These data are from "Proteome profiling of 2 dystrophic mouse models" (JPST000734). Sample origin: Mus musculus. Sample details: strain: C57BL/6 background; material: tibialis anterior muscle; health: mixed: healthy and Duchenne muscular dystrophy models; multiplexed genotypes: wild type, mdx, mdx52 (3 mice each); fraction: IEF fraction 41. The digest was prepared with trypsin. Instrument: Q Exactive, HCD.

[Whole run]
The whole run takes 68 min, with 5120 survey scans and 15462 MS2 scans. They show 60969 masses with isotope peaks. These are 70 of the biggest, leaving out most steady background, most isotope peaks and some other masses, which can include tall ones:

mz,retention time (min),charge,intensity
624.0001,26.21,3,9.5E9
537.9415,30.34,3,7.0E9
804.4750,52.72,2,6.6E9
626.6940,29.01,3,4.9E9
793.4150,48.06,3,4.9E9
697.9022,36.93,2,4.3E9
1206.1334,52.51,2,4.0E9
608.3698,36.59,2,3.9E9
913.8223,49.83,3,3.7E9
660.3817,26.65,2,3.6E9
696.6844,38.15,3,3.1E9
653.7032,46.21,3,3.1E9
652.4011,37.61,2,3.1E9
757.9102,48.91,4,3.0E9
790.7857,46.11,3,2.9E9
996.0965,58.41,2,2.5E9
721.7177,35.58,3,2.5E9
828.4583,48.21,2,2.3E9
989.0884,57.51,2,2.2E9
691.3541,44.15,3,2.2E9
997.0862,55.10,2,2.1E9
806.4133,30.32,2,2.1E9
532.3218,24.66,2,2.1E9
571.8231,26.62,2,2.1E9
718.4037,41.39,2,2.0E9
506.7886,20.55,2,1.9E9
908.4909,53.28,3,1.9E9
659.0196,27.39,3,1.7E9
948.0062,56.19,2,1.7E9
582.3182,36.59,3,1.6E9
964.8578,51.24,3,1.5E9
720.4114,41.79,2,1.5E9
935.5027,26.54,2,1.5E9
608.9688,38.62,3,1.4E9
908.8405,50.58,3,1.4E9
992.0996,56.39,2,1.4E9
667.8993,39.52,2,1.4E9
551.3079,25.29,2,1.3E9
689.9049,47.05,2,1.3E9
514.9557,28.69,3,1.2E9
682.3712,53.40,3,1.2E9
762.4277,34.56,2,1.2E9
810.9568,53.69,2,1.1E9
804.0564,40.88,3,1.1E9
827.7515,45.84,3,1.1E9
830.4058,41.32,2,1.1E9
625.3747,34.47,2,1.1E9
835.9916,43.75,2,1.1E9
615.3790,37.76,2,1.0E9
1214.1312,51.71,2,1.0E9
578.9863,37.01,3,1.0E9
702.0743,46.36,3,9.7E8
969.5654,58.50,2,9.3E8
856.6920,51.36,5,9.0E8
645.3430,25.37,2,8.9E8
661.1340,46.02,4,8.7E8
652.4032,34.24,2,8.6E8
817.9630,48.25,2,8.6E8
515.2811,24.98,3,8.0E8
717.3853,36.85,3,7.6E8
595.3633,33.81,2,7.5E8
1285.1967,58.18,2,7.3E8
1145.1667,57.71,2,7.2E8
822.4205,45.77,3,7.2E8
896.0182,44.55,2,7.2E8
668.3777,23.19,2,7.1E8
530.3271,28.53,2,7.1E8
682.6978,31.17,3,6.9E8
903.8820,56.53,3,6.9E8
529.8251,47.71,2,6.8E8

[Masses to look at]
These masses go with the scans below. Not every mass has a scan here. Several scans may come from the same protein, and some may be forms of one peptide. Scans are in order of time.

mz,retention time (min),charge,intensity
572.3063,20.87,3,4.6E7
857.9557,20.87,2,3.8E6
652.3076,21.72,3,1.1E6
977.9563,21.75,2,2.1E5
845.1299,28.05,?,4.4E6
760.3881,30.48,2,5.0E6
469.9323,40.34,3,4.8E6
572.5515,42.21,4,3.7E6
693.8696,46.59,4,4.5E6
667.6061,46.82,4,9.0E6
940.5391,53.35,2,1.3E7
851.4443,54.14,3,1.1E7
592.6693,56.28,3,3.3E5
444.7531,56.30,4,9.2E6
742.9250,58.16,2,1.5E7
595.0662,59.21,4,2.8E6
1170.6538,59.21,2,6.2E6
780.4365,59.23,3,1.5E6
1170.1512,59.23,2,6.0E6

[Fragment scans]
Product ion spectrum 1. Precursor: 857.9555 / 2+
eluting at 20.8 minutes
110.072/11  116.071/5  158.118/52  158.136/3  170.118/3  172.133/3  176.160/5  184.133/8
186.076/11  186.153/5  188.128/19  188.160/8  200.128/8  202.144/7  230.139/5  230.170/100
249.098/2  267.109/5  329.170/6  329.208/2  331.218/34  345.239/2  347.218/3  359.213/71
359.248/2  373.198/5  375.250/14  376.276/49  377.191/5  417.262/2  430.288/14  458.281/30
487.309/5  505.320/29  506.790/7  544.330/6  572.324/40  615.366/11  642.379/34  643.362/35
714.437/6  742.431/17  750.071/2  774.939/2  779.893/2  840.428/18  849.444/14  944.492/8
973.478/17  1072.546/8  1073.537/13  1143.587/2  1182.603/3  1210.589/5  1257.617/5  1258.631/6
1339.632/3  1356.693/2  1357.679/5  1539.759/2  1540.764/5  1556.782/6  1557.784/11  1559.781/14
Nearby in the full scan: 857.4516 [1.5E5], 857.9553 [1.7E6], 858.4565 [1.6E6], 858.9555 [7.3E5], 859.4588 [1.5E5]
Peak labels: y1 376.276; y2 505.320; y3 642.379; y6 973.478; y7 1072.546; y8 1143.587; y9 1257.617; y10 1356.693; b1 359.213; b2 458.281; b3 572.324; b4 643.362; b5 742.431; b7 944.492; b8 1073.537; b9 1210.589; b10 1339.632; y1-NH3 359.248; y2-H2O 487.309; b6-NH3 840.428; a1 331.218; a2 430.288; a3 544.330; a4 615.366; a5 714.437; a9 1182.603; prec-NH3²⁺ 849.444; internal-EH-H2O 249.098; internal-EH 267.109; H immonium 110.072; intact tag 230.170; y9 13C 1258.631
Interpretation: (+229.16)-EVNAVDSEHEK(+229.16)
Reliability: 99%

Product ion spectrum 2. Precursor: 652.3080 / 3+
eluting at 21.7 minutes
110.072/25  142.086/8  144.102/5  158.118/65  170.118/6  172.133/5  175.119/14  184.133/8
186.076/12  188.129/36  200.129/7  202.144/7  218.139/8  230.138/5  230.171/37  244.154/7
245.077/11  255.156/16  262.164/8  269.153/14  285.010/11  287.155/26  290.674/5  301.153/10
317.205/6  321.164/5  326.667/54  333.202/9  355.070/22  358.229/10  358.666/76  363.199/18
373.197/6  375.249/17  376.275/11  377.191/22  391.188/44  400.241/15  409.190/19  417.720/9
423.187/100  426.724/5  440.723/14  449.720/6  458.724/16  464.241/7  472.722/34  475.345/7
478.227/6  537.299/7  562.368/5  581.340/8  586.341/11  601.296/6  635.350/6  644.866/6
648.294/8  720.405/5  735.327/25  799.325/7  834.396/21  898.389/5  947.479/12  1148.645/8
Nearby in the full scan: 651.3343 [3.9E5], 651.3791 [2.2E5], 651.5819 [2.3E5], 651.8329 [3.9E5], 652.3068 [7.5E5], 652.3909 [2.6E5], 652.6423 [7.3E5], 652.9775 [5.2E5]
Peak labels: y1 175.119; y3 363.199; y4 478.227; y7 799.325; y8 898.389; b1 317.205; b2 464.241; b3 601.296; b3²⁺ 301.153; b4²⁺ 358.666; b5²⁺ 423.187; b6²⁺ 472.722; y6-CH4SO 648.294; y7-CH4SO 735.327; y8-CH4SO 834.396; y9-CH4SO 947.479; b2-CH4SO 400.241; b3-CH4SO 537.299; H immonium 110.072; intact tag 230.171
Interpretation: (+229.16)-SM(+15.99)HDEVLVSSM(+15.99)DTSR
Reliability: 99%

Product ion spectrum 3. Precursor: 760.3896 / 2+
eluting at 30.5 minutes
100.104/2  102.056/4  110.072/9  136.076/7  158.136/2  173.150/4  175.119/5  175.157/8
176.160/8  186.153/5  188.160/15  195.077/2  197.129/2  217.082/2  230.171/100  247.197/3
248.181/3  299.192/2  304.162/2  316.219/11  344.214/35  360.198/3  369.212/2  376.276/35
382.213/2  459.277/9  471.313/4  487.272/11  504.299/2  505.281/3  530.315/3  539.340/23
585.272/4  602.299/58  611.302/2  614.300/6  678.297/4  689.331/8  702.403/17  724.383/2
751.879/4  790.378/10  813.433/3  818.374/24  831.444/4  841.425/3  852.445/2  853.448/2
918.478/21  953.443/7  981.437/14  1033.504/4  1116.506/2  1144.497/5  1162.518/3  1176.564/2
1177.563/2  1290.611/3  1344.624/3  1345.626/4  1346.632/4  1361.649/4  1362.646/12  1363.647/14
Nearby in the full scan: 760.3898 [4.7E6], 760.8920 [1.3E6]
Peak labels: y1 376.276; y2 539.340; y3 702.403; y4 831.444; y5 918.478; y6 1033.504; y7 1176.564; b1 344.214; b2 487.272; b3 602.299; b4 689.331; b5 818.374; b6 981.437; b7 1144.497; y4-H2O 813.433; b3-NH3 585.272; a1 316.219; a2 459.277; a5 790.378; a6 953.443; a7 1116.506; prec-NH3²⁺ 751.879; internal-SE 217.082; E immonium 102.056; Y immonium 136.076; intact tag 230.171; y7 13C 1177.563
Interpretation: (+229.16)-NE(+14.02)DSEYYK(+229.16)
Reliability: 90%

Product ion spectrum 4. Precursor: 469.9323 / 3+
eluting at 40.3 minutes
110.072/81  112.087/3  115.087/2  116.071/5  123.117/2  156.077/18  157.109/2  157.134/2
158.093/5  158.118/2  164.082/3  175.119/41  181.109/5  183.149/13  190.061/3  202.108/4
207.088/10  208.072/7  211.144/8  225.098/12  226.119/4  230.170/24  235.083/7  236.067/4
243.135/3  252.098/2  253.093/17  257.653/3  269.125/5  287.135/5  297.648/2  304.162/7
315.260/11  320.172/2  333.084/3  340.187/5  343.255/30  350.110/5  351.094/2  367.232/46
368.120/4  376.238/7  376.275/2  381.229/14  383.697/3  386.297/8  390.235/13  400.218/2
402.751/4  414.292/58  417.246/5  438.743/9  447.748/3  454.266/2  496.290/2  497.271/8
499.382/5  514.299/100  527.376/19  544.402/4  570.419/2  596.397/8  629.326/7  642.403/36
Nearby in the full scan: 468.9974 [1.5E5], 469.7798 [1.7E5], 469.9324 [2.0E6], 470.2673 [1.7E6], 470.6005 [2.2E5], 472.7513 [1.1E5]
Peak labels: y1 175.119; y2 304.162; y3 417.246; y4 514.299; y4²⁺ 257.653; y5 629.326; y6²⁺ 383.697; b1 343.255; b2 414.292; b3 527.376; b4 642.403; b5²⁺ 390.235; b6²⁺ 447.748; y1-H2O 157.109; y1-NH3 158.093; y2-NH3 287.135; y3-NH3 400.218; y4-H2O 496.290; y4-NH3 497.271; b5-H2O²⁺ 381.229; b6-H2O²⁺ 438.743; a1 315.260; a2 386.297; a3 499.382; internal-PL-CO 183.149; internal-PL 211.144; internal-N(+0.98)H-CO 225.098; internal-LE 243.135; internal-N(+0.98)H 253.093; internal-PLE 340.187; internal-N(+0.98)HD 368.120; H immonium 110.072; R-NH3 immonium 112.087; intact tag 230.170
Interpretation: (+229.16)-LAIN(+0.98)HDPLER
Reliability: 99%

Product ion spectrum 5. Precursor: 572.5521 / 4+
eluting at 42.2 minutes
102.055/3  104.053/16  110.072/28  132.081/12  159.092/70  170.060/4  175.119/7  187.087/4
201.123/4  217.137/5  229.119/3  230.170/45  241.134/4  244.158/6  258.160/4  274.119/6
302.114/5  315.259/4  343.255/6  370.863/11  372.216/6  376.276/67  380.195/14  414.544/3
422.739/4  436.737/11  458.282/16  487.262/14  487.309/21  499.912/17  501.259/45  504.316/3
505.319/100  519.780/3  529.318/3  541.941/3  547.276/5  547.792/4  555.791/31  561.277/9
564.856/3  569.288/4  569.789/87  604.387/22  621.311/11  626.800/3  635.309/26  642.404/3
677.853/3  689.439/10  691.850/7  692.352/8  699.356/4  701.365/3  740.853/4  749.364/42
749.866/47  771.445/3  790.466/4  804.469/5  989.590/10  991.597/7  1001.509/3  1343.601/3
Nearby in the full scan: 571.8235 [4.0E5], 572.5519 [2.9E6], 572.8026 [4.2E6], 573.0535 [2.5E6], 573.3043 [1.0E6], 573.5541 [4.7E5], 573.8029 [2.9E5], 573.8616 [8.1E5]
Peak labels: y1 376.276; y2 505.319; y3 604.387; y4 790.466; b3²⁺ 372.216; b4²⁺ 436.737; b5 1001.509; b5²⁺ 501.259; b6²⁺ 569.789; b6³⁺ 380.195; b7²⁺ 635.309; b8²⁺ 691.850; b9²⁺ 749.364; b9³⁺ 499.912; y2-H2O 487.309; y2-H2O²⁺ 244.158; y9-H2O²⁺ 699.356; b6-NH3²⁺ 561.277; b7-NH3²⁺ 626.800; b9-NH3²⁺ 740.853; internal-ID-CO 201.123; internal-ID 229.119; internal-DW-CO 274.119; internal-DW 302.114; E immonium 102.055; M immonium 104.053; H immonium 110.072; W immonium 159.092; intact tag 230.170; b8²⁺ 13C 692.352; b9²⁺ 13C 749.866
Interpretation: (+229.16)-RK(+100.02)EEEHMIDWVEK(+229.16)
Reliability: 80%

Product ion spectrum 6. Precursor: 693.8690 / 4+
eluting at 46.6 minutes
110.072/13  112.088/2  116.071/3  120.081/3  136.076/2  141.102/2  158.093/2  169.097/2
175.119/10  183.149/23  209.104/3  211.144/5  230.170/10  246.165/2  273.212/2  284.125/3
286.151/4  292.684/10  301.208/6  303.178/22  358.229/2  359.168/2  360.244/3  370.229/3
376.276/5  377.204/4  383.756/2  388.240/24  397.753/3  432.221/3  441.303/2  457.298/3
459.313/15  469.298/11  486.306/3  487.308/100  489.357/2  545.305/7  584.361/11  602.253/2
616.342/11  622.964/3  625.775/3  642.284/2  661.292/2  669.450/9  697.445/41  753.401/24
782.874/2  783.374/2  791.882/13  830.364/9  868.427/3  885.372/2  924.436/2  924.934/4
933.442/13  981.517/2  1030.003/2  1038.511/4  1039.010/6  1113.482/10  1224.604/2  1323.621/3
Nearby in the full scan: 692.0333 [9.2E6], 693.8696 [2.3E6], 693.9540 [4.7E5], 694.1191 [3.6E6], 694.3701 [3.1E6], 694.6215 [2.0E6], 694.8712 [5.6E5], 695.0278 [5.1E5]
Peak labels: y1 175.119; y2 303.178; y3 432.221; y4 545.305; y5 616.342; y6 753.401; y6²⁺ 377.204; y7 868.427; y8 981.517; y10 1224.604; y13²⁺ 791.882; y16²⁺ 933.442; y18²⁺ 1038.511; b1 301.208; b2 388.240; b3 487.308; b4 584.361; b5 697.445; y1-NH3 158.093; y2-NH3 286.151; y13-H2O²⁺ 782.874; y13-NH3²⁺ 783.374; y16-H2O²⁺ 924.436; y16-NH3²⁺ 924.934; y18-NH3²⁺ 1030.003; b2-H2O 370.229; b3-H2O 469.298; a1 273.212; a2 360.244; a3 459.313; a5 669.450; internal-PA-CO 141.102; internal-PA 169.097; internal-PI-CO 183.149; internal-HA 209.104; internal-PI 211.144; internal-PAD 284.125; internal-DSR 359.168; internal-PADSRD 642.284; H immonium 110.072; R-NH3 immonium 112.088; intact tag 230.170; y18²⁺ 13C 1039.010
Interpretation: (+229.16)-ASVPIPIPADSRDNELN(+0.98)HAIEQR
Reliability: 99%

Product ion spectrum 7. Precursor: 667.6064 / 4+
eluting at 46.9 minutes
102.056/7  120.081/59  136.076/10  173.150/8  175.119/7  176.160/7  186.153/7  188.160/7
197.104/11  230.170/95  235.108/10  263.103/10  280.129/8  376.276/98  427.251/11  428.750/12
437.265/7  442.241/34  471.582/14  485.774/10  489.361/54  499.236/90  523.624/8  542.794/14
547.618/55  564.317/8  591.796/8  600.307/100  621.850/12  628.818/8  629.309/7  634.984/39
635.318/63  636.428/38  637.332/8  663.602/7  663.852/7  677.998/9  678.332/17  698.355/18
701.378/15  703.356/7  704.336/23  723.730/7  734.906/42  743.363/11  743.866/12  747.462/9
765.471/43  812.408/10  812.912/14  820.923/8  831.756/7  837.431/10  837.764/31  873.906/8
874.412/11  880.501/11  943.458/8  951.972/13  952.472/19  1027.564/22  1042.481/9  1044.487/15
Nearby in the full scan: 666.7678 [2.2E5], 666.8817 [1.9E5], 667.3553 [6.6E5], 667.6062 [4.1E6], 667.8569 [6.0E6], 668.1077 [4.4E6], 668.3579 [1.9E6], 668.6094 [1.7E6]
Peak labels: y1 376.276; y2 489.361; y3 636.428; y4 765.471; y5 880.501; y6 1027.564; y10²⁺ 734.906; y14³⁺ 723.730; b3 499.236; b4²⁺ 428.750; b5²⁺ 485.774; b6²⁺ 542.794; b7²⁺ 600.307; b8²⁺ 628.818; b9³⁺ 471.582; b11²⁺ 820.923; b11³⁺ 547.618; b13²⁺ 951.972; b13³⁺ 634.984; b14³⁺ 677.998; y4-H2O 747.462; b7-NH3²⁺ 591.796; b9-NH3²⁺ 698.355; b11-NH3²⁺ 812.408; b13-NH3²⁺ 943.458; internal-DF-CO 235.108; internal-DF 263.103; internal-DGRI 442.241; internal-DK(+229.16)NN 701.378; E immonium 102.056; F immonium 120.081; intact tag 230.170; b13³⁺ 13C 635.318; b14³⁺ 13C 678.332; b11-NH3²⁺ 13C 812.912; b13²⁺ 13C 952.472
Interpretation: (+229.16)-D(-18.01)GDK(+229.16)NNDGRIDFDEFLK(+229.16)
Reliability: 45%
Other possibilities: (+229.16)-DGD(-18.01)K(+229.16)NNDGRIDFDEFLK(+229.16) (confidence 45%)
Localization is not certain.

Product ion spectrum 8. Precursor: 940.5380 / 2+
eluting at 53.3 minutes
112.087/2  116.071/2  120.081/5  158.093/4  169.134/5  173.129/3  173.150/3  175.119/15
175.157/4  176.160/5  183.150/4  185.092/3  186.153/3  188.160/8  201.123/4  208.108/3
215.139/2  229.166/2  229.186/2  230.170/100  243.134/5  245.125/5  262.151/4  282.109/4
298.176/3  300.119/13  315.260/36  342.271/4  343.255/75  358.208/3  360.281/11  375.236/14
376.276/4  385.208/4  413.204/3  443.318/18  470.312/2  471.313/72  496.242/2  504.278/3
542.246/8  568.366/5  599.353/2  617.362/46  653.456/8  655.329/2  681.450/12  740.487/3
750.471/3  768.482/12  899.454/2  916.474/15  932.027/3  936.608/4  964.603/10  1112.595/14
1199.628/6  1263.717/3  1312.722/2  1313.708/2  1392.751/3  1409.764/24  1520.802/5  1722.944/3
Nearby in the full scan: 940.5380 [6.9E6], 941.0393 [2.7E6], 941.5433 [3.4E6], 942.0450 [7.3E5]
Peak labels: y1 175.119; y2 262.151; y3 375.236; y4 504.278; y5 617.362; y8 916.474; y10 1112.595; y11 1199.628; y12 1312.722; y13 1409.764; b1 343.255; b2 471.313; b3 568.366; b4 681.450; b5 768.482; b7 964.603; b10 1263.717; y1-NH3 158.093; y2-NH3 245.125; y3-NH3 358.208; y5-H2O 599.353; y8-NH3 899.454; y13-NH3 1392.751; y14-NH3 1520.802; b5-H2O 750.471; a1 315.260; a2 443.318; a4 653.456; a5 740.487; a7 936.608; prec-NH3²⁺ 932.027; internal-LS-CO 173.129; internal-SP 185.092; internal-LS 201.123; internal-IE-CO 215.139; internal-IE 243.134; internal-PSD-H2O 282.109; internal-PLS 298.176; internal-PSD 300.119; internal-PSDI 413.204; internal-PVPSD 496.242; internal-PSDIE 542.246; internal-PSDIEI 655.329; R-NH3 immonium 112.087; intact tag 230.170
Interpretation: (+229.16)-LQPLSPVPSDIEISR
Reliability: 99%

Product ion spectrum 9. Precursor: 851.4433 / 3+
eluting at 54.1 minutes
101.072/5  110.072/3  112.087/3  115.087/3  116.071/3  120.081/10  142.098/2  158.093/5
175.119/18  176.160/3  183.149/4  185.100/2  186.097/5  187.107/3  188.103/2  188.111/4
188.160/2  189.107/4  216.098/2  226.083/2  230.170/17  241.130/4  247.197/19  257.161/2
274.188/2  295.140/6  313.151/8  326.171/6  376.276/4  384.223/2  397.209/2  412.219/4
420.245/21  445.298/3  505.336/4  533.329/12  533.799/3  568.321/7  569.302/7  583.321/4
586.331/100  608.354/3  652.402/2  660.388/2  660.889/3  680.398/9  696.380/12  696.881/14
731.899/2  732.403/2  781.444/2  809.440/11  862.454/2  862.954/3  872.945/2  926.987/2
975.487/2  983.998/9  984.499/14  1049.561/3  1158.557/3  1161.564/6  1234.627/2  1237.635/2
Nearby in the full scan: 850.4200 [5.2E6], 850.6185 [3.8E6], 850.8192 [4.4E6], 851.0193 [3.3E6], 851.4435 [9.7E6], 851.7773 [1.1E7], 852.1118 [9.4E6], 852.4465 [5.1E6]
Peak labels: y1 175.119; y2 274.188; y5 586.331; y10 1161.564; b1 420.245; b2 533.329; b3 680.398; b4 809.440; b6²⁺ 533.799; b9²⁺ 696.380; b10²⁺ 731.899; b12²⁺ 862.454; b14²⁺ 983.998; y1-NH3 158.093; y2-NH3 257.161; y5-H2O 568.321; y5-NH3 569.302; b6-NH3 1049.561; b14-NH3²⁺ 975.487; a2 505.336; a3 652.402; a4 781.444; internal-SQ-CO 188.103; internal-SQ 216.098; internal-PSQ-H2O 295.140; internal-PSQ 313.151; internal-PLD 326.171; internal-PLDA 397.209; internal-PSQV 412.219; Q immonium 101.072; R-NH3 immonium 112.087; F immonium 120.081; intact tag 230.170; b9²⁺ 13C 696.881; b10²⁺ 13C 732.403; b12²⁺ 13C 862.954; b14²⁺ 13C 984.499
Interpretation: (+229.16)-W(+3.99)LFETRPLDAFNQDPSQVR
Reliability: 90%

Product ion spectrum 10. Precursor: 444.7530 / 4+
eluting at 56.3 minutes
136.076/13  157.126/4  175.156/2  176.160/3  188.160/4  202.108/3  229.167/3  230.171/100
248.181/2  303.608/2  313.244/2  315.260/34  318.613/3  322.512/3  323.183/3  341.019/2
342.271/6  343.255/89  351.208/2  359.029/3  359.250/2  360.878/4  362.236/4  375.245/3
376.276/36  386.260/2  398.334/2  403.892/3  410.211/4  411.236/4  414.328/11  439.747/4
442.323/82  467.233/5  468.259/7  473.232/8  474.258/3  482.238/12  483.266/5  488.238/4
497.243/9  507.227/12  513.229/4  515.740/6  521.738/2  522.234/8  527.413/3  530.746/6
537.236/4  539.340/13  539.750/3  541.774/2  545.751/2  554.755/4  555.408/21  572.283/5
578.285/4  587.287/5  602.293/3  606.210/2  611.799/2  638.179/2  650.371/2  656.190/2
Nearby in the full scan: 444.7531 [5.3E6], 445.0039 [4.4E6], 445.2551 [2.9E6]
Peak labels: y1 376.276; y2 539.340; y4²⁺ 410.211; y6²⁺ 497.243; y7²⁺ 554.755; b1 343.255; b2 442.323; b3 555.408; y1-NH3 359.250; y6-H2O²⁺ 488.238; y7-H2O²⁺ 545.751; y8-H2O²⁺ 602.293; a1 315.260; a2 414.328; a3 527.413; Y immonium 136.076; intact tag 230.171
Interpretation: (+229.16)-IVLLDSSLEYK(+229.16) + a calcium ion in place of two protons (+37.947 Da) (site open)
Reliability: 90%

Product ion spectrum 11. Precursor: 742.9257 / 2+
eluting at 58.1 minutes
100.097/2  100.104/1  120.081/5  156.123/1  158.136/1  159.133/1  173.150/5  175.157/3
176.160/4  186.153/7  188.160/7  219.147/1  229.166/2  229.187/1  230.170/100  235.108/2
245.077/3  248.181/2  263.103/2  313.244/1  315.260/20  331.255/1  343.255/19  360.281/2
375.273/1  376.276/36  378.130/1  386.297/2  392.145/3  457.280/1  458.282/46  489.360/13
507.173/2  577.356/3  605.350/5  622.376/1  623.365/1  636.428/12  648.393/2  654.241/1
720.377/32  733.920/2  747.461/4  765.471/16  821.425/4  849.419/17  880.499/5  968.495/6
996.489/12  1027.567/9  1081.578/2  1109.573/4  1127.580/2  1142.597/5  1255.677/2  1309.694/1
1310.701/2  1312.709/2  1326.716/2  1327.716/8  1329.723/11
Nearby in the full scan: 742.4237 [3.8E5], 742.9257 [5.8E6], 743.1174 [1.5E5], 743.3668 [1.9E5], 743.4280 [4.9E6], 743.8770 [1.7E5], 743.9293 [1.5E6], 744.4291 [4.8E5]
Peak labels: y1 376.276; y2 489.360; y3 636.428; y4 765.471; y5 880.499; y6 1027.567; y7 1142.597; b1 343.255; b2 458.282; b3 605.350; b4 720.377; b5 849.419; b6 996.489; b7 1109.573; y4-H2O 747.461; a1 315.260; a3 577.356; a5 821.425; a6 968.495; a7 1081.578; prec-H2O²⁺ 733.920; internal-DF-CO 235.108; internal-DE 245.077; internal-DF 263.103; internal-DFD 378.130; internal-FDE 392.145; internal-DFDE 507.173; F immonium 120.081; intact tag 230.170
Interpretation: (+229.16)-IDFDEFLK(+229.16)
Reliability: 99%

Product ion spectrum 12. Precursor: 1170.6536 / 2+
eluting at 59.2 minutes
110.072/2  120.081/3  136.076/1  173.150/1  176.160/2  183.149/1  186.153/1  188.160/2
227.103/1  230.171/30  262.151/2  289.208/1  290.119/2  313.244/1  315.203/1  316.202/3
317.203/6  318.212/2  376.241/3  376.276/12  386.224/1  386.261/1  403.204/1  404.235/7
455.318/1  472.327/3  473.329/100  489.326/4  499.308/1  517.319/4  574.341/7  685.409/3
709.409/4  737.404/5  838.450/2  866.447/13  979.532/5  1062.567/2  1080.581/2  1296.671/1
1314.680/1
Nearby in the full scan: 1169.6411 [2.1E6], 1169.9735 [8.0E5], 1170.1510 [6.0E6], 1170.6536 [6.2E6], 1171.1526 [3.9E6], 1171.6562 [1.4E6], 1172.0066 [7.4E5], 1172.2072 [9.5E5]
Peak labels: y1 376.276; y2 473.329; y4 685.409; b1 317.203; b2 404.235; b3 517.319; b4 574.341; b5 737.404; b6 866.447; b7 979.532; b8 1080.581; b10 1314.680; y2-H2O 455.318; b2-H2O 386.224; b3-H2O 499.308; b8-H2O 1062.567; b10-H2O 1296.671; a1 289.208; a2 376.241; a3 489.326; a5 709.409; a6 838.450; F immonium 120.081; Y immonium 136.076; intact tag 230.171
Interpretation: (+229.16)-SSLGYEITFSLLNPDPK(+229.16) isolated at M+1
Reliability: 99%

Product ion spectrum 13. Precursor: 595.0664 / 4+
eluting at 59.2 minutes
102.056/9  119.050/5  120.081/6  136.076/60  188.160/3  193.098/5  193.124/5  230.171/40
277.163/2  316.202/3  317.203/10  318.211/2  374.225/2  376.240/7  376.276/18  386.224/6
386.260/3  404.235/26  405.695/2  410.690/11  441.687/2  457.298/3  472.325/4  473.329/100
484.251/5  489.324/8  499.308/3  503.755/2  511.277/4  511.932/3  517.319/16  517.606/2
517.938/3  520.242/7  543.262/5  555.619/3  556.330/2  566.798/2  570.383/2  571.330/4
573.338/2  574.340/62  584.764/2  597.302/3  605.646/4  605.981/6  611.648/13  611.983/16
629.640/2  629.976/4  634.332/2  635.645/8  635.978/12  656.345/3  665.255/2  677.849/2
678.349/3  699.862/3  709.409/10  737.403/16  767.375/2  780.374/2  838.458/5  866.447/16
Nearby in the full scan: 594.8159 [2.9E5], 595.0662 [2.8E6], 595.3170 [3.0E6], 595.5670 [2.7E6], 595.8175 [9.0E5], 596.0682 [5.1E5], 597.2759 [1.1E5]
Peak labels: y1 376.276; y2 473.329; y10²⁺ 699.862; b1 317.203; b2 404.235; b3 517.319; b4 574.340; b5 737.403; b6 866.447; y5-NH3²⁺ 410.690; y8-H2O²⁺ 566.798; b2-H2O 386.224; b3-H2O 499.308; b4-H2O 556.330; a2 376.240; a3 489.324; a5 709.409; E immonium 102.056; F immonium 120.081; Y immonium 136.076; intact tag 230.171
Interpretation: (+229.16)-SSLGYEITFSLLNPDPK(+229.16) + a calcium ion in place of two protons (+37.947 Da) (site open)
Reliability: 90%

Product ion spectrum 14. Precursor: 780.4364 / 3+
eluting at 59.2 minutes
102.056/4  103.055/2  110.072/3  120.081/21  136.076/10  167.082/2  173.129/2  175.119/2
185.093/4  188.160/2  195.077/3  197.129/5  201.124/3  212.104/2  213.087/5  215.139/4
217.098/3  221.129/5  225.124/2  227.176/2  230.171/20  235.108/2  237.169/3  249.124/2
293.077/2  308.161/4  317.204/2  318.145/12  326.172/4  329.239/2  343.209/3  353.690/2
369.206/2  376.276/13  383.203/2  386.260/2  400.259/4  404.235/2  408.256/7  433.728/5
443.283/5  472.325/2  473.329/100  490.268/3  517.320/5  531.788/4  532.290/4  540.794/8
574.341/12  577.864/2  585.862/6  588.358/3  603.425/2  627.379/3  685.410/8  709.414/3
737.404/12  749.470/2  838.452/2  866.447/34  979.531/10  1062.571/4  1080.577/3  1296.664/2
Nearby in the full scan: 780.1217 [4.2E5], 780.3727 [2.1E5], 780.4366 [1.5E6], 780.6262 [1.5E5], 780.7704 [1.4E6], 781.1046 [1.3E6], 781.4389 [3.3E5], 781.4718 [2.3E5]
Relative to scan 13, this peptide measures about 37.95 Da lighter. The peaks in common include that scan's b1, b2, b3, b4, b5, b6, y1 and y2.
Peak labels: y1 376.276; y2 473.329; y2²⁺ 237.169; y3 588.358; y4 685.410; y4²⁺ 343.209; b1 317.204; b2 404.235; b3 517.320; b4 574.341; b5 737.404; b6 866.447; b7 979.531; b8 1080.577; b8-H2O 1062.571; b10-H2O 1296.664; a5 709.414; a6 838.452; internal-SL-CO 173.129; internal-PD-CO 185.093; internal-IT-H2O 197.129; internal-SL 201.124; internal-NP 212.104; internal-PD 213.087; internal-IT 215.139; internal-FS-H2O 217.098; internal-TF-CO 221.129; internal-LL 227.176; internal-FS 235.108; internal-TF 249.124; E immonium 102.056; F immonium 120.081; Y immonium 136.076; intact tag 230.171
Interpretation: (+229.16)-SSLGYEITFSLLNPDPK(+229.16)
Reliability: 99%

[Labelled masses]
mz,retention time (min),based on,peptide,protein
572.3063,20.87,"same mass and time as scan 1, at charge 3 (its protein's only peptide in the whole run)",(+229.16)-EVNAVDSEHEK(+229.16),Ide (rests on one peptide)
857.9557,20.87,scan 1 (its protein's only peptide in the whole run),(+229.16)-EVNAVDSEHEK(+229.16),Ide (rests on one peptide)
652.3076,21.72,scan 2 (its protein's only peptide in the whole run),(+229.16)-SM(+15.99)HDEVLVSSM(+15.99)DTSR,Akap9 (rests on one peptide)
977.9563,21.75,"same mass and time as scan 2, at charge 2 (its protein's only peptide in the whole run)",(+229.16)-SM(+15.99)HDEVLVSSM(+15.99)DTSR,Akap9 (rests on one peptide)
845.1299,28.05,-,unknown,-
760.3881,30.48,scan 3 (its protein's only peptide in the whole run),(+229.16)-NE(+14.02)DSEYYK(+229.16),Casq2 (rests on one peptide)
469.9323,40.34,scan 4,(+229.16)-LAIN(+0.98)HDPLER,Mypn
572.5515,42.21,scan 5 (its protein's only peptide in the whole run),(+229.16)-RK(+100.02)EEEHMIDWVEK(+229.16) (uncertain),"Atp5pb, if the peptide is right (rests on one peptide)"
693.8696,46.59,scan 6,(+229.16)-ASVPIPIPADSRDNELN(+0.98)HAIEQR,Mypn
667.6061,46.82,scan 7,(+229.16)-D(-18.01)GDK(+229.16)NNDGRIDFDEFLK(+229.16) (site uncertain),Tnnc2
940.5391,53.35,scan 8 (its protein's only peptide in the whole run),(+229.16)-LQPLSPVPSDIEISR,Mthfd1l (rests on one peptide)
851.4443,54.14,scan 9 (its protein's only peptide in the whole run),(+229.16)-W(+3.99)LFETRPLDAFNQDPSQVR,Xirp1 (rests on one peptide)
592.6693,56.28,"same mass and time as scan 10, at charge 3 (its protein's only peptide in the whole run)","(+229.16)-IVLLDSSLEYK(+229.16), carrying a calcium ion in place of two protons (+37.947 Da) at an undetermined site",Cct3 (rests on one peptide)
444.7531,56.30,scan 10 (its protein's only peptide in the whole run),(+229.16)-IVLLDSSLEYK(+229.16) + a calcium ion in place of two protons (+37.947 Da) (site open),Cct3 (rests on one peptide)
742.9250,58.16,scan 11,(+229.16)-IDFDEFLK(+229.16),Tnnc2
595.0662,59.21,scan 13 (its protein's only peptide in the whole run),(+229.16)-SSLGYEITFSLLNPDPK(+229.16) with a calcium ion in place of two protons (+37.947 Da); the site is not settled,Pigs (rests on one peptide)
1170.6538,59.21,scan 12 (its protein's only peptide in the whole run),(+229.16)-SSLGYEITFSLLNPDPK(+229.16) isolated at M+1,Pigs (rests on one peptide)
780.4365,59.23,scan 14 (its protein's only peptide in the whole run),(+229.16)-SSLGYEITFSLLNPDPK(+229.16),Pigs (rests on one peptide)
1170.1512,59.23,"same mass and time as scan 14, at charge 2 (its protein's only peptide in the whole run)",(+229.16)-SSLGYEITFSLLNPDPK(+229.16),Pigs (rests on one peptide)

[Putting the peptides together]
- Scans 4 and 6: 2 peptides of Myopalladin (Mypn, Q5DTJ9). These scans cover residues 79-88 and 207-229 of its 1315 residues.
- Scans 7 and 11: 2 peptides of Troponin C, skeletal muscle (Tnnc2, P20801). These scans cover residues 138-154 of its 160 residues.